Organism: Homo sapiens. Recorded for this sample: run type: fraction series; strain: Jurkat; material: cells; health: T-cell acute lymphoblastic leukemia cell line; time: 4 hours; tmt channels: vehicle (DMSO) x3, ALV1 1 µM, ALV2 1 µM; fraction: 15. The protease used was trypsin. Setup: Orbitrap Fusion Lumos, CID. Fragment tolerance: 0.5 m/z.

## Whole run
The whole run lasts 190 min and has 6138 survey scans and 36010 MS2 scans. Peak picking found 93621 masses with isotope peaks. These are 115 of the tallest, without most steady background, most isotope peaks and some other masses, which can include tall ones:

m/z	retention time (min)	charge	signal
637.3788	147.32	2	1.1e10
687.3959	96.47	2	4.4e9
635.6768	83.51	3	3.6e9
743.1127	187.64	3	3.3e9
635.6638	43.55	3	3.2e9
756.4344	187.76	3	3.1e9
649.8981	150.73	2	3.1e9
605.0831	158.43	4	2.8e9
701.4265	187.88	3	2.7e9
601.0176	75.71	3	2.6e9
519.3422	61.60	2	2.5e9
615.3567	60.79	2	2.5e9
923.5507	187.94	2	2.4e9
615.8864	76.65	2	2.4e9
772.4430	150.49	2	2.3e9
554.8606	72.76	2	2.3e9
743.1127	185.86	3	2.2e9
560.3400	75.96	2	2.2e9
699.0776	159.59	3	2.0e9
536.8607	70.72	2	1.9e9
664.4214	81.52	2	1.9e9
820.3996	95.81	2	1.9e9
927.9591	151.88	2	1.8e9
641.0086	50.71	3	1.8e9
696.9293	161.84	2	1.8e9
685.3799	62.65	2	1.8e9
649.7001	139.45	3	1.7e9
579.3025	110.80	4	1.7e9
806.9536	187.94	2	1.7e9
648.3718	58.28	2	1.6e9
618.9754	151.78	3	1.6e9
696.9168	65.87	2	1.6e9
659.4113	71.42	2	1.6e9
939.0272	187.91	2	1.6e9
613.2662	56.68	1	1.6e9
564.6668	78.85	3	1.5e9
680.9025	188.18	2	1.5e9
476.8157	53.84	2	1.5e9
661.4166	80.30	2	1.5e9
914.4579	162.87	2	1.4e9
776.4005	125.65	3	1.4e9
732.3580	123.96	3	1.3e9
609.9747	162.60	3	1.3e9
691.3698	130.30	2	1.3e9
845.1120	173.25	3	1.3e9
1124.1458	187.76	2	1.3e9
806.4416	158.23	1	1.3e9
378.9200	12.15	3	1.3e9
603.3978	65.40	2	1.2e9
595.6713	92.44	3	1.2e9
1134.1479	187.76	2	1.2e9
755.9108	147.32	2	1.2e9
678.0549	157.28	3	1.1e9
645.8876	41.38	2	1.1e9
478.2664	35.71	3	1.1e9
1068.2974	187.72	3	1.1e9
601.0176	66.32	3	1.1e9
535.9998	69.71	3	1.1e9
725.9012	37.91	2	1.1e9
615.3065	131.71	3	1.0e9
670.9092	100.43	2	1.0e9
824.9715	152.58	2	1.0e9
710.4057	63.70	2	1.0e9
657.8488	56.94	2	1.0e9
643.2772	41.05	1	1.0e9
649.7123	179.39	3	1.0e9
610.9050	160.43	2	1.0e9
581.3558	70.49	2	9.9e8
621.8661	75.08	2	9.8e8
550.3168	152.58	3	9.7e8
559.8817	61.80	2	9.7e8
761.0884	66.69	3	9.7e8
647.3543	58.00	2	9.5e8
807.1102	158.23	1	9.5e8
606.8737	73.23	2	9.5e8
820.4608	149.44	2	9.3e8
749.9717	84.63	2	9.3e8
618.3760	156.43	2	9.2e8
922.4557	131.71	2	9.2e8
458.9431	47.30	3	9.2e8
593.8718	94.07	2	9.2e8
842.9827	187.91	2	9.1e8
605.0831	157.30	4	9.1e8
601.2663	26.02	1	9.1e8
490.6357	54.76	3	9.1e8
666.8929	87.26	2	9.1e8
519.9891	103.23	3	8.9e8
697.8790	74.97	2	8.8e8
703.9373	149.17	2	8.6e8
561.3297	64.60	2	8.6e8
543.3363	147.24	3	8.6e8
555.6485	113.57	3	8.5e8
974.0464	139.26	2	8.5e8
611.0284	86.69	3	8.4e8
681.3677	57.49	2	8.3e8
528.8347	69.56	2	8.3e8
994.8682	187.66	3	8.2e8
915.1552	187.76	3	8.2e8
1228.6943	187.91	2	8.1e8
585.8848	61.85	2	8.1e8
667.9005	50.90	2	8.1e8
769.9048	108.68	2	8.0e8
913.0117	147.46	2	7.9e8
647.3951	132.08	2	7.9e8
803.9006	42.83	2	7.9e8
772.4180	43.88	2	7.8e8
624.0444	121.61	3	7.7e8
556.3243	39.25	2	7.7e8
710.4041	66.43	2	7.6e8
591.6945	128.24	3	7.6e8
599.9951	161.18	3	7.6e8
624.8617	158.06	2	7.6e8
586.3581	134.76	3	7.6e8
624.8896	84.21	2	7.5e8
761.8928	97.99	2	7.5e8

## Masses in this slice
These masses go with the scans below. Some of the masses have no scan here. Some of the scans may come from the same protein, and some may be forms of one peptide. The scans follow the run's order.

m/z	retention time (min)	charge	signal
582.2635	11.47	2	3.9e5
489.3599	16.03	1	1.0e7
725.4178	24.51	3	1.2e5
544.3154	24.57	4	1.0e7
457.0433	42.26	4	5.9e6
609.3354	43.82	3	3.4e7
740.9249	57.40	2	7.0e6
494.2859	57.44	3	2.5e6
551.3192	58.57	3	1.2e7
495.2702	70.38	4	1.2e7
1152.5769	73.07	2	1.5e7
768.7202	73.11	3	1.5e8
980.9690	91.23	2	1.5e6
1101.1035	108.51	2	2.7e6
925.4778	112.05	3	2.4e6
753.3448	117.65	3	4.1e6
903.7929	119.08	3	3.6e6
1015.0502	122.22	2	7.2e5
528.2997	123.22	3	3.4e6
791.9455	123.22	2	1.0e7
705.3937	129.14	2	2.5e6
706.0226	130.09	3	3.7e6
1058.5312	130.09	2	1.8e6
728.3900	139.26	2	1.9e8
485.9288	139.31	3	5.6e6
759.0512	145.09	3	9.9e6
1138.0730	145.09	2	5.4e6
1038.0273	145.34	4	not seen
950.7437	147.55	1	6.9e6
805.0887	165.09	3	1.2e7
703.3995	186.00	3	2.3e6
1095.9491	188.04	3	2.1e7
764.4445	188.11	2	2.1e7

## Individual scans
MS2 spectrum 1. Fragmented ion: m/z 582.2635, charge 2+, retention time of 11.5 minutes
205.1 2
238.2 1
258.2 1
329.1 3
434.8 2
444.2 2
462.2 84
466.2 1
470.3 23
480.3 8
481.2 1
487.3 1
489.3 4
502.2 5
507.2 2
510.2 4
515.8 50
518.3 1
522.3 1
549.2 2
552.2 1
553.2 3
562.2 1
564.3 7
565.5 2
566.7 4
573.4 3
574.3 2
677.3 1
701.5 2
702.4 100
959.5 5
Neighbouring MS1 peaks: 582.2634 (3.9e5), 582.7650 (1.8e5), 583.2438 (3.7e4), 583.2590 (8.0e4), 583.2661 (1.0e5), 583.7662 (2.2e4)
Fragment assignments: 205.1 (y_2 +AD); 462.2 (y_4 +PC[+57.0215]); 702.4 (b_4); 959.5 (b_6 +PC[+57.0215]); 470.3 (b_2-NH3)
Possible identities: {"[+229.1629]-EQSQPC[+57.0215]AD": "near certain, 98%"}

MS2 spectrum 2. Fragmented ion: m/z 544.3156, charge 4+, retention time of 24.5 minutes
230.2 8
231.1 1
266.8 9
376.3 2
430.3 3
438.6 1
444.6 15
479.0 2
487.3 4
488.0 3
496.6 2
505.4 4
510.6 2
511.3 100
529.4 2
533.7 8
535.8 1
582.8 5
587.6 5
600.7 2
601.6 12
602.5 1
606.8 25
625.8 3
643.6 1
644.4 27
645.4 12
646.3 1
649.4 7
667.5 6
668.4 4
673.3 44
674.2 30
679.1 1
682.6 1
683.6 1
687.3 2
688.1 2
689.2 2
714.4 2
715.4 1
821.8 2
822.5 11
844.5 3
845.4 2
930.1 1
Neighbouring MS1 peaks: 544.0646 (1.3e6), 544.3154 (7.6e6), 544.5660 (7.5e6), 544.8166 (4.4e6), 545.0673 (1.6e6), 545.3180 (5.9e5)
Fragment assignments: 376.3 (y_1 +K[+229.1629]); 266.8 (y_2²⁺ +R); 444.6 (y_8³⁺); 430.3 (b_2 +[+229.1629]-AE); 529.4 (b_3 +V); 644.4 (b_4 +D); 844.5 (b_6 +AE); 601.6 (b_7²⁺ +K[+229.1629]); 511.3 (y_10³⁺ or b_3-H2O); 645.4 (b_4 isotope); 845.4 (b_6 isotope)
Possible identities: {"[+229.1629]-AEVDAEK[+229.1629]PGATDRK[+229.1629]": "near certain, 99%"}

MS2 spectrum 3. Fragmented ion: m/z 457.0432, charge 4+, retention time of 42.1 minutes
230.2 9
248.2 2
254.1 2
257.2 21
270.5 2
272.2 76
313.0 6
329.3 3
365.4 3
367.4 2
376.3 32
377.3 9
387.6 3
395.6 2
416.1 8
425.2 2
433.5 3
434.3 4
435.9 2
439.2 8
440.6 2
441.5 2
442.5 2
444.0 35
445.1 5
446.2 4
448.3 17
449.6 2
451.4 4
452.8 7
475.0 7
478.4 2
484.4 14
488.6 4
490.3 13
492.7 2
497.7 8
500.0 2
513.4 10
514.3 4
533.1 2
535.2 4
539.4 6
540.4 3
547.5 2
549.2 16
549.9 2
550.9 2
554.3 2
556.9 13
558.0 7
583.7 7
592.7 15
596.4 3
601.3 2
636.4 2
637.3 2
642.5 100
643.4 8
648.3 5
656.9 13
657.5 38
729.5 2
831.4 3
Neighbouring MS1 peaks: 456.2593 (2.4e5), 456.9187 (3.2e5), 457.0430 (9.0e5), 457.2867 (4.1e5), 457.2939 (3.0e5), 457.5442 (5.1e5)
Fragment assignments: 376.3 (y_1 +K[+229.1629]); 513.4 (y_2 +H); 257.2 (y_2²⁺); 642.5 (y_3 +E); 729.5 (y_4 +S); 329.3 (b_1 +[+229.1629]-V); 444.0 (b_4²⁺ +ISK[+229.1629]); 549.2 (b_6²⁺ +PI); 592.7 (b_7²⁺ +S); 656.9 (b_8²⁺ +E); 377.3 (y_1 isotope); 514.3 (y_2 isotope); 643.4 (y_3 isotope)
Possible identities: {"[+229.1629]-VISK[+229.1629]PISEHK[+229.1629]": "near certain, 99%"}

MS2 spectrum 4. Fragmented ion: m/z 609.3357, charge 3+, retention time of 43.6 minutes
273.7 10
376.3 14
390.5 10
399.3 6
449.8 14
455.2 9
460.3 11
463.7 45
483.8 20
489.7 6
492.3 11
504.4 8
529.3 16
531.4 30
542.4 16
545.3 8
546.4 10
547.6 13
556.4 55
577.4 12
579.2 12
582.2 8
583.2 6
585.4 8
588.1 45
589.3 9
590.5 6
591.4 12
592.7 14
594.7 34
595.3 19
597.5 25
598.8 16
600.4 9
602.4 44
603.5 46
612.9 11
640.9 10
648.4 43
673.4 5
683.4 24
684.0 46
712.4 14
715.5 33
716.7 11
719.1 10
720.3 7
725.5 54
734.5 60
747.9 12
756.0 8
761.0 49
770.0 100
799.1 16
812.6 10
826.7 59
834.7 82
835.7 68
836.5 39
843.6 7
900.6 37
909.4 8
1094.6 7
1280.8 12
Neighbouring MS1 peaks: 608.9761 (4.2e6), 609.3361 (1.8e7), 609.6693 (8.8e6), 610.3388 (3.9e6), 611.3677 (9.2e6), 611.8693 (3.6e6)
Fragment assignments: 460.3 (y_4); 531.4 (y_5 +A); 602.4 (y_6 +A); 715.5 (y_7 +L); 843.6 (y_8 +Q); 900.6 (y_9 +G); 592.7 (y_12²⁺ +GPE); 1280.8 (y_13 +P); 640.9 (y_13²⁺); 719.1 (y_14²⁺ +R); 546.4 (b_2 +[+229.1629]-C[+57.0215]R); 273.7 (b_2²⁺); 399.3 (b_5²⁺ +PGP); 463.7 (b_6²⁺ +E); 492.3 (b_7²⁺ +G); 556.4 (b_8²⁺ +Q); 612.9 (b_9²⁺ +L); 648.4 (b_10²⁺ +A); 684.0 (b_11²⁺ +A); 734.5 (b_12²⁺ +T); 770.0 (b_13²⁺ +A); 826.7 (b_14²⁺ +L); 585.4 (y_6-NH3); 529.3 (b_2-NH3); 683.4 (b_4-NH3); 909.4 (b_6-NH3); 1094.6 (b_8-NH3); 547.6 (b_8-H2O²⁺); 725.5 (b_12-H2O²⁺); 761.0 (b_13-H2O²⁺); 390.5 (b_1 or b_5-H2O²⁺); 603.5 (parent-H2O³⁺); 716.7 (y_7 isotope)
Possible identities: {"[+229.1629]-C[+57.0215]RPGPEGQLAATALR": "near certain, 99%"}

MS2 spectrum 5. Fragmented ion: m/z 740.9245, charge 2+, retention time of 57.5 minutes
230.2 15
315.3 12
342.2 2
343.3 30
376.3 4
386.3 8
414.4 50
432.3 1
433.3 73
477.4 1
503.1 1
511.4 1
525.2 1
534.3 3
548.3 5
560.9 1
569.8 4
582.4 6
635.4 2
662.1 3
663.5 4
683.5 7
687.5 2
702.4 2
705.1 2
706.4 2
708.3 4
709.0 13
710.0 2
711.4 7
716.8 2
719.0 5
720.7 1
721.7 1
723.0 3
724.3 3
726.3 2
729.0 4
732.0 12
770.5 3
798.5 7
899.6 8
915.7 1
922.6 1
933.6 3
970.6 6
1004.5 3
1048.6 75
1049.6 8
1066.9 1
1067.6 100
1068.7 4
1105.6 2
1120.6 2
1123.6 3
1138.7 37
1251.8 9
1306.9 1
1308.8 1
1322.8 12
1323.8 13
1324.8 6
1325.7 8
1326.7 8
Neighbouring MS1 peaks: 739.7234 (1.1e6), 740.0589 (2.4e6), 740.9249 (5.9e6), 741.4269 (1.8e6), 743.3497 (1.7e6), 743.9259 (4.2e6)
Fragment assignments: 376.3 (y_1 +K[+229.1629]); 433.3 (y_2 +G); 548.3 (y_3 +D); 711.4 (y_4 +Y); 798.5 (y_5 +S); 899.6 (y_6 +T); 970.6 (y_7 +A); 1067.6 (y_8 +P); 534.3 (y_8²⁺); 1138.7 (y_9 +A); 569.8 (y_9²⁺); 343.3 (b_1 +[+229.1629]-L); 414.4 (b_2 +A); 511.4 (b_3 +P); 582.4 (b_4 +A); 683.5 (b_5 +T); 770.5 (b_6 +S); 933.6 (b_7 +Y); 1048.6 (b_8 +D); 1105.6 (b_9 +G); 1120.6 (y_9-H2O); 315.3 (a_1); 386.3 (a_2); 732.0 (parent-H2O²⁺); 1068.7 (y_8 isotope)
Possible identities: {"[+229.1629]-LAPATSYDGK[+229.1629]": "near certain, 99%"}

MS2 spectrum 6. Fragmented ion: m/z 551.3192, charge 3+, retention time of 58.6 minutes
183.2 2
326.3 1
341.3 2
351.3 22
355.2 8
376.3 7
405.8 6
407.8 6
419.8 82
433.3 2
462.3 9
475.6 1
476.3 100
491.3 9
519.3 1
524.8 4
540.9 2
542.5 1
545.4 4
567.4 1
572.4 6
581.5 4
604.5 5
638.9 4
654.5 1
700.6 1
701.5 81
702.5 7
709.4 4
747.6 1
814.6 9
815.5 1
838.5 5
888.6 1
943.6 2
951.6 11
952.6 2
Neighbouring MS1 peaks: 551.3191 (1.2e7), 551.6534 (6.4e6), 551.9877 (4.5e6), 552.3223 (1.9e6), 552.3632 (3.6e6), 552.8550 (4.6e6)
Fragment assignments: 376.3 (y_1 +K[+229.1629]); 491.3 (y_2 +D); 604.5 (y_3 +L); 701.5 (y_4 +P); 351.3 (y_4²⁺); 814.6 (y_5 +L); 407.8 (y_5²⁺); 943.6 (y_6 +E); 572.4 (b_3 +[+229.1629]-DVQ); 709.4 (b_4 +H); 838.5 (b_5 +E); 419.8 (b_5²⁺); 951.6 (b_6 +L); 476.3 (b_6²⁺); 524.8 (b_7²⁺ +P); 581.5 (b_8²⁺ +L); 638.9 (b_9²⁺ +D); 545.4 (parent-H2O³⁺); 702.5 (y_4 isotope); 815.5 (y_5 isotope); 952.6 (b_6 isotope)
Possible identities: {"[+229.1629]-DVQHELPLDK[+229.1629]": "near certain, 99%"}

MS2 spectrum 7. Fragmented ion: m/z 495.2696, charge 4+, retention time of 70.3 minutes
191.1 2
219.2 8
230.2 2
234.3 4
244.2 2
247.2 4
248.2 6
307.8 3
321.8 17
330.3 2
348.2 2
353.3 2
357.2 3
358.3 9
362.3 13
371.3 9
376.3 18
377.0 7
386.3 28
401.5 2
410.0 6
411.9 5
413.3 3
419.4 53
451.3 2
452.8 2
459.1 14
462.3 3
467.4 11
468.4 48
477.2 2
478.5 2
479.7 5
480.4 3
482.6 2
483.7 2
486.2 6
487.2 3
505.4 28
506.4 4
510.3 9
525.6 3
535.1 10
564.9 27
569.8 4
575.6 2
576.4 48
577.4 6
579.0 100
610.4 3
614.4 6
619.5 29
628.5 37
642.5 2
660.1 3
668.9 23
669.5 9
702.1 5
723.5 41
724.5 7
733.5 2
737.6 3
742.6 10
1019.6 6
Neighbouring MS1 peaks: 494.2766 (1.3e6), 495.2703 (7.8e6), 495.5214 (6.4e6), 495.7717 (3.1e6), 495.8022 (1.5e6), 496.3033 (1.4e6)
Fragment assignments: 376.3 (y_1 +K[+229.1629]); 505.4 (y_2 +E); 576.4 (y_3 +A); 723.5 (y_4 +F); 411.9 (y_5²⁺ +V); 480.4 (y_6²⁺ +H); 668.9 (y_9²⁺ +VYD); 742.6 (y_10²⁺ +F); 358.3 (b_1 +[+229.1629]-Q); 248.2 (b_2²⁺ +H); 642.5 (b_3 +F); 321.8 (b_3²⁺); 371.3 (b_4²⁺ +V); 1019.6 (b_6 +YD); 510.3 (b_6²⁺); 579.0 (b_7²⁺ +H); 386.3 (b_7³⁺); 628.5 (b_8²⁺ +V); 419.4 (b_8³⁺); 702.1 (b_9²⁺ +F); 468.4 (b_9³⁺); 737.6 (b_10²⁺ +A); 569.8 (b_7-H2O²⁺); 330.3 (a_1); 467.4 (a_2); 614.4 (a_3); 362.3 (y_4²⁺ or b_4-H2O²⁺); 535.1 (b_11³⁺ or y_11-H2O³⁺); 619.5 (y_8²⁺ or b_8-H2O²⁺); 506.4 (y_2 isotope); 577.4 (y_3 isotope)
Possible identities: {"[+229.1629]-QHFVYDHVFAEK[+229.1629]": "near certain, 99%"}

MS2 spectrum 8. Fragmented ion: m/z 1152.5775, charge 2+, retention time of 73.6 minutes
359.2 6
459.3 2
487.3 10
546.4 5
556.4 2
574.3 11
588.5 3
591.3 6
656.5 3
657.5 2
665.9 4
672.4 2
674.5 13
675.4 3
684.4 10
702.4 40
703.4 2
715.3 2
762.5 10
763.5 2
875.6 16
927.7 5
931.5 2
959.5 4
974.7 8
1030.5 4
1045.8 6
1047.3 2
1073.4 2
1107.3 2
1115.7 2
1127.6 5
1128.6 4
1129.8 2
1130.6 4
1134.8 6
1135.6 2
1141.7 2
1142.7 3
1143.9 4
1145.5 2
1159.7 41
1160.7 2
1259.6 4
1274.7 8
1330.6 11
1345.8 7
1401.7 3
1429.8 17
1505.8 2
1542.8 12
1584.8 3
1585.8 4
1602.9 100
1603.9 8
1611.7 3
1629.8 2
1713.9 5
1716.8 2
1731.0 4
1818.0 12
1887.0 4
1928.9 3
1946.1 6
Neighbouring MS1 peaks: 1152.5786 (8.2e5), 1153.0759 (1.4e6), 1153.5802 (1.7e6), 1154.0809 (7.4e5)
Compared with scan 1, this peptide measures about 1140.63 Da heavier. The peaks in common include that scan's b_4 and b_6. Moved by the same mass: that scan's y_2 to 1345.8 (y_14 here), y_4 to 1602.9 (y_16 here).
Fragment assignments: 588.5 (y_6); 762.5 (y_8 +SS); 875.6 (y_9 +L); 974.7 (y_10 +V); 1045.8 (y_11 +A); 1159.7 (y_12 +N); 1274.7 (y_13 +D); 1345.8 (y_14 +A); 1505.8 (y_15 +C[+57.0215]); 1602.9 (y_16 +P); 1731.0 (y_17 +Q); 1818.0 (y_18 +S); 1946.1 (y_19 +Q); 359.2 (b_1 +[+229.1629]-E); 487.3 (b_2 +Q); 574.3 (b_3 +S); 702.4 (b_4 +Q); 959.5 (b_6 +PC[+57.0215]); 1030.5 (b_7 +A); 1145.5 (b_8 +D); 1259.6 (b_9 +N); 1330.6 (b_10 +A); 1429.8 (b_11 +V); 1542.8 (b_12 +L); 1629.8 (b_13 +S); 1887.0 (b_16 +SGL); 1141.7 (y_12-H2O); 1142.7 (y_12-NH3); 1584.8 (y_16-H2O); 1585.8 (y_16-NH3); 1713.9 (y_17-NH3); 1928.9 (y_19-NH3); 556.4 (b_3-H2O); 684.4 (b_4-H2O); 1127.6 (b_8-H2O); 1611.7 (b_13-H2O); 459.3 (a_2); 546.4 (a_3); 674.5 (a_4); 1401.7 (a_11); 1143.9 (parent-H2O²⁺); 703.4 (b_4 isotope); 763.5 (y_8 isotope); 1160.7 (y_12 isotope); 1603.9 (y_16 isotope)
Possible identities: {"[+229.1629]-EQSQPC[+57.0215]ADNAVLSSGLTAAR": "near certain, 99%"}

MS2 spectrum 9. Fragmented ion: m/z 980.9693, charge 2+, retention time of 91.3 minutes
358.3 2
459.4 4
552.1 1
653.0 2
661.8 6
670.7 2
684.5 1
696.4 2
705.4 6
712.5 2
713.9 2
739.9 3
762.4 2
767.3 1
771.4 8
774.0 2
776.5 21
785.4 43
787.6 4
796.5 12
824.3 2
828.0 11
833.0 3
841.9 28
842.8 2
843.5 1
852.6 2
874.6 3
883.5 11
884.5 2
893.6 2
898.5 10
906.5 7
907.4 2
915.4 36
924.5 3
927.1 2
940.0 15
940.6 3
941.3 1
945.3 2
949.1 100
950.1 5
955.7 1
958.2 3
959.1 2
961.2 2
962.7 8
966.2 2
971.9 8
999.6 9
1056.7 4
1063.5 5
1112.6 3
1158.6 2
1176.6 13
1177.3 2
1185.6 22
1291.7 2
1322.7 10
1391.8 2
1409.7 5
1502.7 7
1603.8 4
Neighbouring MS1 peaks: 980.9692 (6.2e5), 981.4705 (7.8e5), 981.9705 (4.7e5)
Fragment assignments: 776.5 (y_6); 1063.5 (y_9 +TGE); 1176.6 (y_10 +L); 1502.7 (y_13 +PND); 1603.8 (y_14 +T); 358.3 (b_1 +[+229.1629]-Q); 459.4 (b_2 +T); 785.4 (b_5 +PND); 898.5 (b_6 +L); 999.6 (b_7 +T); 1056.7 (b_8 +G); 1185.6 (b_9 +E); 1322.7 (b_10 +H); 661.8 (b_10²⁺); 1409.7 (b_11 +S); 705.4 (b_11²⁺); 841.9 (b_13²⁺ +C[+57.0215]I); 915.4 (b_14²⁺ +M[+15.9949]); 1158.6 (y_10-H2O); 971.9 (parent-H2O²⁺)
Possible identities: {"[+229.1629]-QTPNDLTGEHSC[+57.0215]IM[+15.9949]L": "near certain, 99%"}

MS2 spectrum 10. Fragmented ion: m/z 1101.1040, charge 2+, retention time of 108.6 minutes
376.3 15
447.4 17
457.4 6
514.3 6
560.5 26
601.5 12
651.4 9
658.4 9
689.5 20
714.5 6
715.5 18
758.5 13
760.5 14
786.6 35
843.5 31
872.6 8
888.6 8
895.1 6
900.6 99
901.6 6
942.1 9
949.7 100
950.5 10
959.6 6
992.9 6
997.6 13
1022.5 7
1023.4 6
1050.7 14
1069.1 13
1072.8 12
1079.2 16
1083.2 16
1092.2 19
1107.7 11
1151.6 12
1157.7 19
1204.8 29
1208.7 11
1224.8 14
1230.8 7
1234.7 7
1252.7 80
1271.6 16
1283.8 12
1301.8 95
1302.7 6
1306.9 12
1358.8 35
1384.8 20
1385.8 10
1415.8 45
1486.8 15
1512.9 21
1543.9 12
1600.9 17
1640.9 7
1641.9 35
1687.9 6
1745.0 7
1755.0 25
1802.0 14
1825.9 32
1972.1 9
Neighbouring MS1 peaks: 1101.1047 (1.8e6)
Fragment assignments: 376.3 (y_1 +K[+229.1629]); 447.4 (y_2 +A); 560.5 (y_3 +L); 689.5 (y_4 +E); 949.7 (y_6 +PY); 1050.7 (y_7 +T); 1107.7 (y_8 +G); 1204.8 (y_9 +P); 1301.8 (y_10 +P); 651.4 (y_10²⁺); 1358.8 (y_11 +G); 1415.8 (y_12 +G); 1486.8 (y_13 +A); 1543.9 (y_14 +G); 1600.9 (y_15 +G); 1687.9 (y_16 +S); 1745.0 (y_17 +G); 1802.0 (y_18 +G); 457.4 (b_3 +[+229.1629]-GLG); 514.3 (b_4 +G); 601.5 (b_5 +S); 658.4 (b_6 +G); 715.5 (b_7 +G); 786.6 (b_8 +A); 843.5 (b_9 +G); 900.6 (b_10 +G); 997.6 (b_11 +P); 1151.6 (b_13 +PG); 1252.7 (b_14 +T); 1512.9 (b_16 +PY); 1641.9 (b_17 +E); 1755.0 (b_18 +L); 1825.9 (b_19 +A); 1283.8 (y_10-H2O); 1234.7 (b_14-H2O); 758.5 (a_8); 872.6 (a_10); 1224.8 (a_14); 1092.2 (parent-H2O²⁺); 950.5 (y_6 isotope); 1302.7 (y_10 isotope)
Possible identities: {"[+229.1629]-GLGGSGGAGGPPGTPYELAK[+229.1629]": "near certain, 99%"}

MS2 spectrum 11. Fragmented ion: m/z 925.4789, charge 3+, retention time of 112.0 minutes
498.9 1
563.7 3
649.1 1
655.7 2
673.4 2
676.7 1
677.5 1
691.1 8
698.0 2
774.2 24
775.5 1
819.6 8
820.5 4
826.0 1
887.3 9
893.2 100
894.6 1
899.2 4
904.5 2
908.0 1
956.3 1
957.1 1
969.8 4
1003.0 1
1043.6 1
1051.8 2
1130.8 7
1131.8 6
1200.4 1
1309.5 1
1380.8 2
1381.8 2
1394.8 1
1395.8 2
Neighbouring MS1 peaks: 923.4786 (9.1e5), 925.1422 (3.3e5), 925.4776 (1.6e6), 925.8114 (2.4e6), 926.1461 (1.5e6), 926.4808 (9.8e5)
Fragment assignments: 819.6 (y_5); 1130.8 (y_8 +PTL); 1394.8 (y_10 +PS[+79.9663]); 563.7 (b_8²⁺); 1380.8 (b_11 +PSA); 691.1 (b_11²⁺); 774.2 (b_13-H3PO4²⁺); 893.2 (parent-H3PO4³⁺); 820.5 (y_5 isotope); 1131.8 (y_8 isotope); 1381.8 (b_11 isotope)
Possible identities: {"[+229.1629]-EASRPPEEPSAPS[+79.9663]PTLPAQFK[+229.1629]": "likely, 70%", "something else": "long shot, 30%"}

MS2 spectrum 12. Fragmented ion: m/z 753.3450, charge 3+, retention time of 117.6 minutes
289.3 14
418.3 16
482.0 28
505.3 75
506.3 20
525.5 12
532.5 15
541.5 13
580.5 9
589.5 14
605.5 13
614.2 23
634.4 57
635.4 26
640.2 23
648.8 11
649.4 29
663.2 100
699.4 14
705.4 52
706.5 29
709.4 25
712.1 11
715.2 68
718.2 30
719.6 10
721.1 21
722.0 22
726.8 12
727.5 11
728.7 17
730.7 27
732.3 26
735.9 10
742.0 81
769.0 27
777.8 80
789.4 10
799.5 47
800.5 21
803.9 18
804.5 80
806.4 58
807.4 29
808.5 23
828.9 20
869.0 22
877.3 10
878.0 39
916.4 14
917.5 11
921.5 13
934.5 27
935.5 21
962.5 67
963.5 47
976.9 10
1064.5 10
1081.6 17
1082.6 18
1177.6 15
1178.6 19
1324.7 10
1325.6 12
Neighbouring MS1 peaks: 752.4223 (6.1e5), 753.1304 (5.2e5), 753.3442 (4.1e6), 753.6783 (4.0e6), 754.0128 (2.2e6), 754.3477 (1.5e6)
Fragment assignments: 289.3 (y_2 +NR); 418.3 (y_3 +E); 505.3 (y_4 +S); 634.4 (y_5 +E); 705.4 (y_6 +A); 806.4 (y_7 +T); 934.5 (y_8 +Q); 1081.6 (y_9 +F); 541.5 (y_9²⁺); 605.5 (y_10²⁺ +Q); 648.8 (y_11²⁺ +S); 730.7 (y_12²⁺ +Y); 799.5 (b_5); 962.5 (b_6 +Y); 1177.6 (b_8 +SQ); 589.5 (b_8²⁺); 1324.7 (b_9 +F); 663.2 (b_9²⁺); 777.8 (b_11²⁺ +QT); 789.4 (y_7-NH3); 1064.5 (y_9-NH3); 532.5 (y_9-H2O²⁺); 580.5 (b_8-H2O²⁺); 718.2 (b_10-H2O²⁺); 728.7 (b_11-H3PO4²⁺); 721.1 (parent-H3PO4³⁺); 506.3 (y_4 isotope); 635.4 (y_5 isotope); 706.5 (y_6 isotope); 800.5 (b_5 isotope); 807.4 (y_7 isotope); 963.5 (b_6 isotope)
Possible identities: {"[+229.1629]-STS[+79.9663]TLYSQFQTAESENR": "toss-up, 45%", "[+229.1629]-S[+79.9663]TSTLYSQFQTAESENR": "long shot, 25%", "[+229.1629]-ST[+79.9663]STLYSQFQTAESENR": "long shot, 15%"}

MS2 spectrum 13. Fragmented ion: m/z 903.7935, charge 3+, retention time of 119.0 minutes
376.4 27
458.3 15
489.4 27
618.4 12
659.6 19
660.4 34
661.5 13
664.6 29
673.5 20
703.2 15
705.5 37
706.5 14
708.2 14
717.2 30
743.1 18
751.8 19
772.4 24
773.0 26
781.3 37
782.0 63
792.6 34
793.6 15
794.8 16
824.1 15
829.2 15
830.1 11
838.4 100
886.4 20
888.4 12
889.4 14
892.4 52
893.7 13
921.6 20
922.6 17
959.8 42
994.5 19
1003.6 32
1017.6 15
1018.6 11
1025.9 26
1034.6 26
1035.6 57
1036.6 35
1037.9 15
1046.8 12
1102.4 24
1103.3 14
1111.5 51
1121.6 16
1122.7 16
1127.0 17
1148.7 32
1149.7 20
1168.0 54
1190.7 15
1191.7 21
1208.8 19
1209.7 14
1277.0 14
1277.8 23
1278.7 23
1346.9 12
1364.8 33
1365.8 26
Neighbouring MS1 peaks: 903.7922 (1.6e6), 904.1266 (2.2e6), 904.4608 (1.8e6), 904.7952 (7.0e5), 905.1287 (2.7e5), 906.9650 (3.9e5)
Fragment assignments: 376.4 (y_1 +K[+229.1629]); 489.4 (y_2 +L); 618.4 (y_3 +E); 705.5 (y_4 +S); 792.6 (y_5 +S); 1035.6 (y_7 +EN); 1148.7 (y_8 +L); 1277.8 (y_9 +E); 1364.8 (y_10 +S); 794.8 (y_12²⁺ +SH); 1025.9 (y_16²⁺); 458.3 (b_2 +[+229.1629]-LD); 660.4 (b_4 +SD); 921.6 (b_6 +FN); 1034.6 (b_7 +I); 1121.6 (b_8 +S); 1208.8 (b_9 +S); 673.5 (b_10²⁺ +H); 717.2 (b_11²⁺ +S); 781.3 (b_12²⁺ +E); 959.8 (b_15²⁺ +LEN); 1046.8 (b_17²⁺ +SS); 1111.5 (b_18²⁺ +E); 1168.0 (b_19²⁺ +L); 1190.7 (b_9-H2O); 772.4 (b_12-H2O²⁺); 751.8 (y_11²⁺ or y_18³⁺); 838.4 (y_13²⁺ or b_13²⁺); 1017.6 (y_7-H2O or b_7-NH3); 661.5 (b_4 isotope); 706.5 (y_4 isotope); 793.6 (y_5 isotope); 1036.6 (y_7 isotope); 1149.7 (y_8 isotope); 1209.7 (b_9 isotope); 1278.7 (y_9 isotope); 1365.8 (y_10 isotope)
Possible identities: {"[+229.1629]-LDSDFNISSHSELENSSELK[+229.1629]": "near certain, 99%"}

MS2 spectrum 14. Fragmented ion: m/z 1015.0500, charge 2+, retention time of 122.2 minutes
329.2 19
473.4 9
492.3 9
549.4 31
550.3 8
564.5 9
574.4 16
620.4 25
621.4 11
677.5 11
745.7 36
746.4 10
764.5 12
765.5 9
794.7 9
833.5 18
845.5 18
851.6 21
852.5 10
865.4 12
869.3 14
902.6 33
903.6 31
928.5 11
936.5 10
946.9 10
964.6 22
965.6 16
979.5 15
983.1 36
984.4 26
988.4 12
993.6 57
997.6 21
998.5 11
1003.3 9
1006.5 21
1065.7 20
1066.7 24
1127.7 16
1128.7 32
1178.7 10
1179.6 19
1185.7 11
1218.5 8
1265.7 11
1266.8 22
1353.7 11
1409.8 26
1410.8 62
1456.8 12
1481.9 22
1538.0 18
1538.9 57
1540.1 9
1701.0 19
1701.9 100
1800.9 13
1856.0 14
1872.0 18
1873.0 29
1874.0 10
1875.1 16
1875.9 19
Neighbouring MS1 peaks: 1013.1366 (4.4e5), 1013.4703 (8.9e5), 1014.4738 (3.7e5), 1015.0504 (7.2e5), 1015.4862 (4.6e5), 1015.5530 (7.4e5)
Fragment assignments: 473.4 (y_4); 574.4 (y_5 +T); 845.5 (y_8 +GTI); 902.6 (y_9 +G); 1065.7 (y_10 +Y); 1178.7 (y_11 +L); 1265.7 (y_12 +S); 1409.8 (y_14 +GS); 1538.0 (y_16 +GA); 1701.0 (y_17 +Y); 329.2 (b_1 +[+229.1629]-V); 492.3 (b_2 +Y); 549.4 (b_3 +G); 620.4 (b_4 +A); 677.5 (b_5 +G); 764.5 (b_6 +S); 851.6 (b_7 +S); 964.6 (b_8 +L); 1127.7 (b_9 +Y); 746.4 (b_6-H2O); 833.5 (b_7-H2O); 1538.9 (b_14-H2O); 936.5 (a_8); 550.3 (b_3 isotope); 621.4 (b_4 isotope); 852.5 (b_7 isotope); 965.6 (b_8 isotope)
Possible identities: {"[+229.1629]-VYGAGSSLYGGTITINAR": "near certain, 99%"}

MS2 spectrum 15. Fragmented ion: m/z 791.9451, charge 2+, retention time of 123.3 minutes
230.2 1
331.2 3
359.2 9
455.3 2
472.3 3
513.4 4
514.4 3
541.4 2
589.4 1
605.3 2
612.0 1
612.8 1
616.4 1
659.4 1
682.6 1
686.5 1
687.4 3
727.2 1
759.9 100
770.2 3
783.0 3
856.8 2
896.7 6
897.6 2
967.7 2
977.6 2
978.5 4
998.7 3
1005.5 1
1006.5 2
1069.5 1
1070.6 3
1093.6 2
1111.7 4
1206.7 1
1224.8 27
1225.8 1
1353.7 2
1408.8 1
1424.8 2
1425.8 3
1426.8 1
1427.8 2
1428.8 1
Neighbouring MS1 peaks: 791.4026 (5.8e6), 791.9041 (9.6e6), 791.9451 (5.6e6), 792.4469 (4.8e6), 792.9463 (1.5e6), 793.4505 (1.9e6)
Fragment assignments: 472.3 (y_4); 896.7 (y_8); 967.7 (y_9 +A); 1224.8 (y_11 +PC[+57.0215]); 359.2 (b_1 +[+229.1629]-E); 616.4 (b_3 +PC[+57.0215]); 687.4 (b_4 +A); 998.7 (b_7 +PLT); 1111.7 (b_8 +I); 1093.6 (b_8-H2O); 331.2 (a_1); 783.0 (parent-H2O²⁺); 1225.8 (y_11 isotope)
Possible identities: {"[+229.1629]-EPC[+57.0215]APLTIPSIR": "near certain, 99%"}

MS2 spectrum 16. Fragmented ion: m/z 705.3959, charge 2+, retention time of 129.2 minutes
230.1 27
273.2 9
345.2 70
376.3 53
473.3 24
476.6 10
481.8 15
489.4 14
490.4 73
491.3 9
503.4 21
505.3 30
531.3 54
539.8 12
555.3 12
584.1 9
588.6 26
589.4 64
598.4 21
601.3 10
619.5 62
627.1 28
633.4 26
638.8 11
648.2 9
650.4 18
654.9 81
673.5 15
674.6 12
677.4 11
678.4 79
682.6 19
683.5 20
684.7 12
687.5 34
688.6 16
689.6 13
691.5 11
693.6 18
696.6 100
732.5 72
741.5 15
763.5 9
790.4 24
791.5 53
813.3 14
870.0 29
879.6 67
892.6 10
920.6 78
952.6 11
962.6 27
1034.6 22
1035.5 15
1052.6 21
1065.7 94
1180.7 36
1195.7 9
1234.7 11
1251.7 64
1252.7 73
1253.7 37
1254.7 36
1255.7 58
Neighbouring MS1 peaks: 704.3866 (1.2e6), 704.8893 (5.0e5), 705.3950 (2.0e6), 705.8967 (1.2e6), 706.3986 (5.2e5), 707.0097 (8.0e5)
Fragment assignments: 376.3 (y_1 +K[+229.1629]); 490.4 (y_2 +N); 619.5 (y_3 +E); 732.5 (y_4 +L); 879.6 (y_5 +F); 1065.7 (y_6 +W); 345.2 (b_1 +[+229.1629]-D); 531.3 (b_2 +W); 678.4 (b_3 +F); 791.5 (b_4 +L); 920.6 (b_5 +E); 1034.6 (b_6 +N); 473.3 (y_2-NH3); 503.4 (a_2); 650.4 (a_3); 763.5 (a_4); 892.6 (a_5); 696.6 (parent-H2O²⁺); 491.3 (y_2 isotope); 1035.5 (b_6 isotope)
Possible identities: {"[+229.1629]-DWFLENK[+229.1629]": "near certain, 99%"}

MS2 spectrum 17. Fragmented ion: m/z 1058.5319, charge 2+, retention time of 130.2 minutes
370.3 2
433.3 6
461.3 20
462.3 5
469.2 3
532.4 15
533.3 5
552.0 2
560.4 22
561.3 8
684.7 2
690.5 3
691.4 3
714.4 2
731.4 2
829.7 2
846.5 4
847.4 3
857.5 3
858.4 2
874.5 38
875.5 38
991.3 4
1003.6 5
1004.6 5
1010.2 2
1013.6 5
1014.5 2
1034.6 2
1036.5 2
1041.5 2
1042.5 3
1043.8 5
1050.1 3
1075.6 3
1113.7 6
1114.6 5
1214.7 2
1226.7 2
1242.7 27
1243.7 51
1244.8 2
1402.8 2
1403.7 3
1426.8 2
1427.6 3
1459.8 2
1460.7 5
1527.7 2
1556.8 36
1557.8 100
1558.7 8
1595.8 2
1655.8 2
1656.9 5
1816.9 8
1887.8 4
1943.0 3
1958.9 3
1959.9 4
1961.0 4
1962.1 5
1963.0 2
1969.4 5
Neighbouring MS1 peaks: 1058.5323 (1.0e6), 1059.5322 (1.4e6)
Fragment assignments: 690.5 (y_6); 1003.6 (y_9 +EPS); 1242.7 (y_12 +PAA); 1402.8 (y_13 +C[+57.0215]); 1459.8 (y_14 +G); 1556.8 (y_15 +P); 1655.8 (y_16 +V); 461.3 (b_2 +[+229.1629]-AC[+57.0215]); 560.4 (b_3 +V); 714.4 (b_5 +PG); 1042.5 (b_8 +C[+57.0215]PA); 1113.7 (b_9 +A); 1426.8 (b_12 +EPS); 857.5 (y_8-NH3); 433.3 (a_2); 532.4 (a_3); 846.5 (a_6); 874.5 (b_6 or y_8); 462.3 (b_2 isotope); 561.3 (b_3 isotope)
Possible identities: {"[+229.1629]-AC[+57.0215]VPGC[+57.0215]PAAEPSPASFLR": "near certain, 99%"}

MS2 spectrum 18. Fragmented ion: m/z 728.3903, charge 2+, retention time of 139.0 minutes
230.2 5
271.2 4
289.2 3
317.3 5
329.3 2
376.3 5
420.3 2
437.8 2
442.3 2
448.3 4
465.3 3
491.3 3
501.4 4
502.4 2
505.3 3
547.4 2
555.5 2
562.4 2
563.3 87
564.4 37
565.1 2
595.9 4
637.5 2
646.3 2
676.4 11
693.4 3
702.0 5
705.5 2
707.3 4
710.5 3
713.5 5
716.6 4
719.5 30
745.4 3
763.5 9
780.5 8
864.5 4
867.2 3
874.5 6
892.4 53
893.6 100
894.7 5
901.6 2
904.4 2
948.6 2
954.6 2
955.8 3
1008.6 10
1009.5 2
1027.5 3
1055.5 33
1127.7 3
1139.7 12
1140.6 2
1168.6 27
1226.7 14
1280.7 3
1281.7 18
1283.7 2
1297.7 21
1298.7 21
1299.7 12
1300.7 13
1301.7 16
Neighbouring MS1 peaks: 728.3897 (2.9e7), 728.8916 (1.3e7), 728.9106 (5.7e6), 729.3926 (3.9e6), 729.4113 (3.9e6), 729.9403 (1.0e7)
Fragment assignments: 693.4 (y_5); 780.5 (y_6 +S); 893.6 (y_7 +L); 1008.6 (y_8 +D); 1139.7 (y_9 +M); 317.3 (b_1 +[+229.1629]-S); 448.3 (b_2 +M); 563.3 (b_3 +D); 676.4 (b_4 +L); 763.5 (b_5 +S); 892.4 (b_6 +E); 1055.5 (b_7 +Y); 1168.6 (b_8 +I); 1281.7 (b_9 +I); 271.2 (y_2-NH3); 547.4 (y_4-NH3); 745.4 (b_5-H2O); 874.5 (b_6-H2O); 289.2 (a_1); 420.3 (a_2); 864.5 (a_6); 1027.5 (a_7); 719.5 (parent-H2O²⁺); 894.7 (y_7 isotope); 1009.5 (y_8 isotope)
Possible identities: {"[+229.1629]-SMDLSEYIIR": "near certain, 99%"}

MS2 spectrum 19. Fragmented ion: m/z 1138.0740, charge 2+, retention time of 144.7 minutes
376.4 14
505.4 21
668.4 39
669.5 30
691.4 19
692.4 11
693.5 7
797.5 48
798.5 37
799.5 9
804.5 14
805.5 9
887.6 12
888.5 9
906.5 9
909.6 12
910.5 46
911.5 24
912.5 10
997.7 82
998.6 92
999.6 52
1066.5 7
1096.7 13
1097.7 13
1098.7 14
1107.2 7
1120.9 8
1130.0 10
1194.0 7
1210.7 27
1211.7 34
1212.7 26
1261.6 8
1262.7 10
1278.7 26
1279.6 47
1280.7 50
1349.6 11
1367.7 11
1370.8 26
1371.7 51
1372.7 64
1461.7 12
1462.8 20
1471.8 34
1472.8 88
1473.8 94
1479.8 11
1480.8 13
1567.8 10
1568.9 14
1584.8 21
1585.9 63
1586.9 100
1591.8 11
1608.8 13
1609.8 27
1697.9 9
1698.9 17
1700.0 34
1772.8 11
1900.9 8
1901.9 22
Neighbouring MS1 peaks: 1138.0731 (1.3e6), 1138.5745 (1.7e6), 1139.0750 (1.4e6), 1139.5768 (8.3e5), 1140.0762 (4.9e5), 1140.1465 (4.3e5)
Fragment assignments: 376.4 (y_1 +K[+229.1629]); 505.4 (y_2 +E); 668.4 (y_3 +Y); 797.5 (y_4 +E); 910.5 (y_5 +L); 997.7 (y_6 +S); 1096.7 (y_7 +V); 1210.7 (y_8 +N); 1370.8 (y_9 +C[+57.0215]); 1471.8 (y_10 +T); 1584.8 (y_11 +L); 1697.9 (y_12 +I); 691.4 (b_6); 804.5 (b_7 +L); 1278.7 (b_11); 1567.8 (y_11-NH3); 887.6 (b_8-H2O); 1261.6 (b_11-NH3); 1461.7 (b_13-NH3); 692.4 (b_6 isotope); 805.5 (b_7 isotope); 888.5 (b_8-H2O isotope); 911.5 (y_5 isotope)
Possible identities: {"VEDAYILTC[+57.0215]NVSLEYEK[+229.1629]": "near certain, 99%"}

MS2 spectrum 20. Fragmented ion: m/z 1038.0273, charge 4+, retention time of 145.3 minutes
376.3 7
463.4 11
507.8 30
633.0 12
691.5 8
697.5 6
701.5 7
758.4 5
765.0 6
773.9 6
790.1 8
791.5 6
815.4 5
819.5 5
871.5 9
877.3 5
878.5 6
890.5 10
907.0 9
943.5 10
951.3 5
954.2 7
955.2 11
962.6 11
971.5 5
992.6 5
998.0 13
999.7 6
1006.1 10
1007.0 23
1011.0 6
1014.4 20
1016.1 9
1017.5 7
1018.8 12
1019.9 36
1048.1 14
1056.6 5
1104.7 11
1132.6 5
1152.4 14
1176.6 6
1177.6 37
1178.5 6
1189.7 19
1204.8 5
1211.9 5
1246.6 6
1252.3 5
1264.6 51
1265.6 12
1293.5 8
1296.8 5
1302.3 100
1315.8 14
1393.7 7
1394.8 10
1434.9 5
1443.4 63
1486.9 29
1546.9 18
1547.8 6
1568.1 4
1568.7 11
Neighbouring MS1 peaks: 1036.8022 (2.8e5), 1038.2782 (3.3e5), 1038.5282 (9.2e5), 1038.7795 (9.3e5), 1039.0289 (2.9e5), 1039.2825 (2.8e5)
Fragment assignments: 376.3 (y_1 +K[+229.1629]); 463.4 (y_2 +S); 691.5 (y_4 +DL); 819.5 (y_5 +Q); 890.5 (y_6 +A); 1132.6 (y_9 +GGQ); 1189.7 (y_10 +G); 1393.7 (y_12 +GF); 697.5 (y_12²⁺); 790.1 (y_14²⁺ +GQ); 871.5 (y_15²⁺ +Y); 907.0 (y_16²⁺ +A); 1019.9 (y_18²⁺ +PQ); 1104.7 (y_20²⁺ +LG); 1302.3 (y_24²⁺); 1394.8 (y_26²⁺ +GQ); 1443.4 (y_27²⁺ +P); 1486.9 (y_28²⁺ +S); 1568.7 (y_29²⁺ +Y); 701.5 (b_7); 758.4 (b_8 +G); 815.4 (b_9 +G); 943.5 (b_10 +Q); 507.8 (b_11²⁺ +A); 1177.6 (b_12 +Y); 1264.6 (b_13 +S); 633.0 (b_13²⁺); 1546.9 (b_16 +PGQ); 1056.6 (b_22²⁺); 1204.8 (b_25²⁺ +PQA); 1246.6 (b_13-H2O); 962.6 (b_20-H2O²⁺); 1178.5 (b_12 isotope); 1265.6 (b_13 isotope); 1547.8 (b_16 isotope)
Possible identities: {"[+229.1629]-ASGAGGAGGQAYSPGQPQGLLGPQAYGQGFGGGQAQDLSK[+229.1629]": "near certain, 99%"}

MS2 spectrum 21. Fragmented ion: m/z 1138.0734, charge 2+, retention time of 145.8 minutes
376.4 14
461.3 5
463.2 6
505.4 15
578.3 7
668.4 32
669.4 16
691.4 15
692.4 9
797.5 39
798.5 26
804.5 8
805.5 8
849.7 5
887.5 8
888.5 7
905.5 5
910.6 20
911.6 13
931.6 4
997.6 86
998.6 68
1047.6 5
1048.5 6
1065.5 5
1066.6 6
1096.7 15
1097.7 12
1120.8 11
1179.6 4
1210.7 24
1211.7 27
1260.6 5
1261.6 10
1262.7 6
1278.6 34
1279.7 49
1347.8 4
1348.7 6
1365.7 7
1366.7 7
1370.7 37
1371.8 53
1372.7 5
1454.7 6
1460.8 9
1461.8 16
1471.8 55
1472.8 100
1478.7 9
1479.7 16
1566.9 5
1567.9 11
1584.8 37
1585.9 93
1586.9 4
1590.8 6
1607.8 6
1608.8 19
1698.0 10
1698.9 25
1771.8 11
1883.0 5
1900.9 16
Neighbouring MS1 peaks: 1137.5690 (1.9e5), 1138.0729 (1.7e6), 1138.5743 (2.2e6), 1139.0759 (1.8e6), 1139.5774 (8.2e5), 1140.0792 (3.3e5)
The same precursor as scan 19. Shared peaks include that scan's y_5, y_6, y_7, y_8, y_9, y_10, y_11 and y_12.
Fragment assignments: 376.4 (y_1 +K[+229.1629]); 505.4 (y_2 +E); 668.4 (y_3 +Y); 797.5 (y_4 +E); 910.6 (y_5 +L); 997.6 (y_6 +S); 1096.7 (y_7 +V); 1210.7 (y_8 +N); 1370.7 (y_9 +C[+57.0215]); 1471.8 (y_10 +T); 1584.8 (y_11 +L); 1698.0 (y_12 +I); 849.7 (y_12²⁺); 578.3 (b_5); 691.4 (b_6 +I); 804.5 (b_7 +L); 905.5 (b_8 +T); 1065.5 (b_9 +C[+57.0215]); 1179.6 (b_10 +N); 1278.6 (b_11 +V); 1365.7 (b_12 +S); 1478.7 (b_13 +L); 1607.8 (b_14 +E); 1454.7 (y_10-NH3); 1566.9 (y_11-H2O); 1567.9 (y_11-NH3); 887.5 (b_8-H2O); 1047.6 (b_9-H2O); 1048.5 (b_9-NH3); 1260.6 (b_11-H2O); 1261.6 (b_11-NH3); 1347.8 (b_12-H2O); 1348.7 (b_12-NH3); 1460.8 (b_13-H2O); 1461.8 (b_13-NH3); 1590.8 (b_14-NH3); 1883.0 (b_16-NH3); 669.4 (y_3 isotope); 692.4 (b_6 isotope); 798.5 (y_4 isotope); 911.6 (y_5 isotope); 998.6 (y_6 isotope); 1097.7 (y_7 isotope); 1262.7 (b_11-NH3 isotope); 1366.7 (b_12 isotope)
Possible identities: {"VEDAYILTC[+57.0215]NVSLEYEK[+229.1629]": "near certain, 99%"}

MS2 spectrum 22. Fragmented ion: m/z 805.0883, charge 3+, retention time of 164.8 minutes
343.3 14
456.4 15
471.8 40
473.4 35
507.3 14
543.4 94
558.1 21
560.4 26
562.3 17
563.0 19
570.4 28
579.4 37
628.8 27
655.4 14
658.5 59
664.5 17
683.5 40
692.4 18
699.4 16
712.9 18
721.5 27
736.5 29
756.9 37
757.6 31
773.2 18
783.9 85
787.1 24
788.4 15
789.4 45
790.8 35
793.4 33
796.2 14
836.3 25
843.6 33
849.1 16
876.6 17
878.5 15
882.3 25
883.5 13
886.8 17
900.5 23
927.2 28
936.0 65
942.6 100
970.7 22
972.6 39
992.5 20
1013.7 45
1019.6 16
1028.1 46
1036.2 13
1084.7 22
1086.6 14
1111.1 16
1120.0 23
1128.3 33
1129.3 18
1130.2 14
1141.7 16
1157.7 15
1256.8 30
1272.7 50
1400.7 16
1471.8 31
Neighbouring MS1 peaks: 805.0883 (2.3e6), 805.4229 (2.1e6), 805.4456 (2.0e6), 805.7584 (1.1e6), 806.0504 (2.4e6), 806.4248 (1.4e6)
Fragment assignments: 543.4 (y_5); 658.5 (y_6 +D); 942.6 (y_8 +HF); 471.8 (y_8²⁺); 1013.7 (y_9 +A); 507.3 (y_9²⁺); 1141.7 (y_10 +Q); 1256.8 (y_11 +D); 628.8 (y_11²⁺); 664.5 (y_12²⁺ +A); 721.5 (y_13²⁺ +N); 1036.2 (y_18²⁺); 343.3 (b_1 +[+229.1629]-I); 456.4 (b_2 +I); 570.4 (b_3 +N); 683.5 (b_4 +L); 843.6 (b_5 +C[+57.0215]); 972.6 (b_6 +E); 1086.6 (b_7 +N); 1157.7 (b_8 +A); 1272.7 (b_9 +D); 1400.7 (b_10 +Q); 1471.8 (b_11 +A); 736.5 (b_11²⁺); 878.5 (b_13²⁺ +HF); 936.0 (b_14²⁺ +D); 992.5 (b_15²⁺ +L); 1028.1 (b_16²⁺ +A); 1084.7 (b_17²⁺ +L); 1120.0 (b_18²⁺ +A); 562.3 (y_10-H2O²⁺); 927.2 (b_14-H2O²⁺); 1111.1 (b_18-H2O²⁺); 655.4 (y_12-H2O²⁺ or a_4)
Possible identities: {"[+229.1629]-IINLC[+57.0215]ENADQAHFDLALAR": "near certain, 99%"}

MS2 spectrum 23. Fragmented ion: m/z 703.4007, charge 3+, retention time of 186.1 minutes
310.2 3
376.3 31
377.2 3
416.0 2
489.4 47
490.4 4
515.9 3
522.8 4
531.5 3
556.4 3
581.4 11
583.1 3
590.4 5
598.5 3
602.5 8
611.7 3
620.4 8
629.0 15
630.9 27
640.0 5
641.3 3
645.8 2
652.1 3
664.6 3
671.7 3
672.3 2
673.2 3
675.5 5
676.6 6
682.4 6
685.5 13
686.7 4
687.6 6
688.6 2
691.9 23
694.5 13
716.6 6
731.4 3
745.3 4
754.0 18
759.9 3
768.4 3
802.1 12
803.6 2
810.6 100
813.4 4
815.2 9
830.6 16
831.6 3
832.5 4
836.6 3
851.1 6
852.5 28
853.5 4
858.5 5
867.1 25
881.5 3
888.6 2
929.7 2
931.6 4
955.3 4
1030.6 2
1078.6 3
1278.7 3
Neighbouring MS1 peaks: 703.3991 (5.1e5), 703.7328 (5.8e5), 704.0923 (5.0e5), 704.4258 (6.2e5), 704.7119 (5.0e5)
Fragment assignments: 376.3 (y_1 +K[+229.1629]); 489.4 (y_2 +L); 602.5 (y_3 +L); 716.6 (y_4 +N); 830.6 (y_5 +N); 929.7 (y_6 +V); 1030.6 (y_7 +T); 515.9 (y_7²⁺); 629.0 (y_9²⁺ +PE); 852.5 (b_6); 1078.6 (b_8 +PE); 590.4 (b_9²⁺ +T); 1278.7 (b_10 +V); 640.0 (b_10²⁺); 754.0 (b_12²⁺ +NN); 581.4 (b_9-H2O²⁺); 630.9 (b_10-H2O²⁺); 831.6 (y_5 isotope); 853.5 (b_6 isotope)
Possible identities: {"[+229.1629]-M[+15.9949]LGSAFPETVNNLLK[+229.1629]": "near certain, 99%"}

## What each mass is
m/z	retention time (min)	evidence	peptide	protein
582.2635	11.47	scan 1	[+229.1629]-EQSQPC[+57.0215]AD	CSNK2A2
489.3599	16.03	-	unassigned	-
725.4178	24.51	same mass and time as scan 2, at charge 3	[+229.1629]-AEVDAEK[+229.1629]PGATDRK[+229.1629]	ARHGEF1
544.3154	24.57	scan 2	[+229.1629]-AEVDAEK[+229.1629]PGATDRK[+229.1629]	ARHGEF1
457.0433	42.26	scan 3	[+229.1629]-VISK[+229.1629]PISEHK[+229.1629]	ME2
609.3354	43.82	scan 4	[+229.1629]-C[+57.0215]RPGPEGQLAATALR	ARHGEF1
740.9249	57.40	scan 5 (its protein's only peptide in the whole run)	[+229.1629]-LAPATSYDGK[+229.1629]	FHIP2B (rests on one peptide)
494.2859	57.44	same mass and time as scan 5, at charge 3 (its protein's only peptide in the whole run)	[+229.1629]-LAPATSYDGK[+229.1629]	FHIP2B (rests on one peptide)
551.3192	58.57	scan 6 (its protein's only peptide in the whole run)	[+229.1629]-DVQHELPLDK[+229.1629]	NDUFAF1 (rests on one peptide)
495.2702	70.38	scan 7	[+229.1629]-QHFVYDHVFAEK[+229.1629]	CDR2
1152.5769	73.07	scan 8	[+229.1629]-EQSQPC[+57.0215]ADNAVLSSGLTAAR	CSNK2A2
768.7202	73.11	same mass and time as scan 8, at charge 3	[+229.1629]-EQSQPC[+57.0215]ADNAVLSSGLTAAR	CSNK2A2
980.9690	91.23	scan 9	[+229.1629]-QTPNDLTGEHSC[+57.0215]IM[+15.9949]L	NAT10
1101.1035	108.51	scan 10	[+229.1629]-GLGGSGGAGGPPGTPYELAK[+229.1629]	PRR12
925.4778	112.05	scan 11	[+229.1629]-EASRPPEEPSAPS[+79.9663]PTLPAQFK[+229.1629] (uncertain)	NELFA, if the peptide is right
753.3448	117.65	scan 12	[+229.1629]-STS[+79.9663]TLYSQFQTAESENR (site uncertain)	SBF1
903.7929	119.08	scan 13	[+229.1629]-LDSDFNISSHSELENSSELK[+229.1629]	ITPRID2
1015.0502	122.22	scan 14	[+229.1629]-VYGAGSSLYGGTITINAR	RNF20
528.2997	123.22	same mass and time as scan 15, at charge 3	[+229.1629]-EPC[+57.0215]APLTIPSIR	ITPRID2
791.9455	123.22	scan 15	[+229.1629]-EPC[+57.0215]APLTIPSIR	ITPRID2
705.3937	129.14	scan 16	[+229.1629]-DWFLENK[+229.1629]	METTL2B (or a close relative)
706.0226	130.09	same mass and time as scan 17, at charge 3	[+229.1629]-AC[+57.0215]VPGC[+57.0215]PAAEPSPASFLR	SBF1
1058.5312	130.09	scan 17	[+229.1629]-AC[+57.0215]VPGC[+57.0215]PAAEPSPASFLR	SBF1
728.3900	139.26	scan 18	[+229.1629]-SMDLSEYIIR	NAT10
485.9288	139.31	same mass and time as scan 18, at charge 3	[+229.1629]-SMDLSEYIIR	NAT10
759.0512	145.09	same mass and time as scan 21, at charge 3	VEDAYILTC[+57.0215]NVSLEYEK[+229.1629]	CCT6A
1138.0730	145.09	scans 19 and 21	VEDAYILTC[+57.0215]NVSLEYEK[+229.1629]	CCT6A
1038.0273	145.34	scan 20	[+229.1629]-ASGAGGAGGQAYSPGQPQGLLGPQAYGQGFGGGQAQDLSK[+229.1629]	PRR12
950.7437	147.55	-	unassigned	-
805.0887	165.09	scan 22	[+229.1629]-IINLC[+57.0215]ENADQAHFDLALAR	HEATR5B
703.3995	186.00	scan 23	[+229.1629]-M[+15.9949]LGSAFPETVNNLLK[+229.1629]	HEATR5B
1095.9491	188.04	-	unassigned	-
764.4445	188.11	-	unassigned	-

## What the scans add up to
- Scans 1 and 8: 2 peptides of Casein kinase II subunit alpha' (CSNK2A2, P19784). These scans cover residues 331-350 of its 350 residues.
- Scans 2 and 4: 2 peptides of Rho guanine nucleotide exchange factor 1 (ARHGEF1, Q92888). These scans cover residues 289-302 and 815-829 of its 912 residues.
- Scans 9 and 18: 2 peptides of RNA cytidine acetyltransferase (NAT10, Q9H0A0). These scans cover residues 735-749 and 957-966 of its 1025 residues.
- Scans 10 and 20: 2 peptides of Proline-rich protein 12 (PRR12, Q9ULL5). These scans cover residues 432-471 and 673-692 of its 2036 residues.
- Scans 12 and 17: 2 peptides of Myotubularin-related protein 5 (SBF1, O95248). These scans cover residues 1370-1387 and 1747-1763 of its 1868 residues.
- Scans 13 and 15: 2 peptides of Protein ITPRID2 (ITPRID2, P28290). These scans cover residues 417-436 and 446-457 of its 1259 residues.
- Scans 22 and 23: 2 peptides of HEAT repeat-containing protein 5B (HEATR5B, Q9P2D3). These scans cover residues 129-143 and 1258-1276 of its 2071 residues.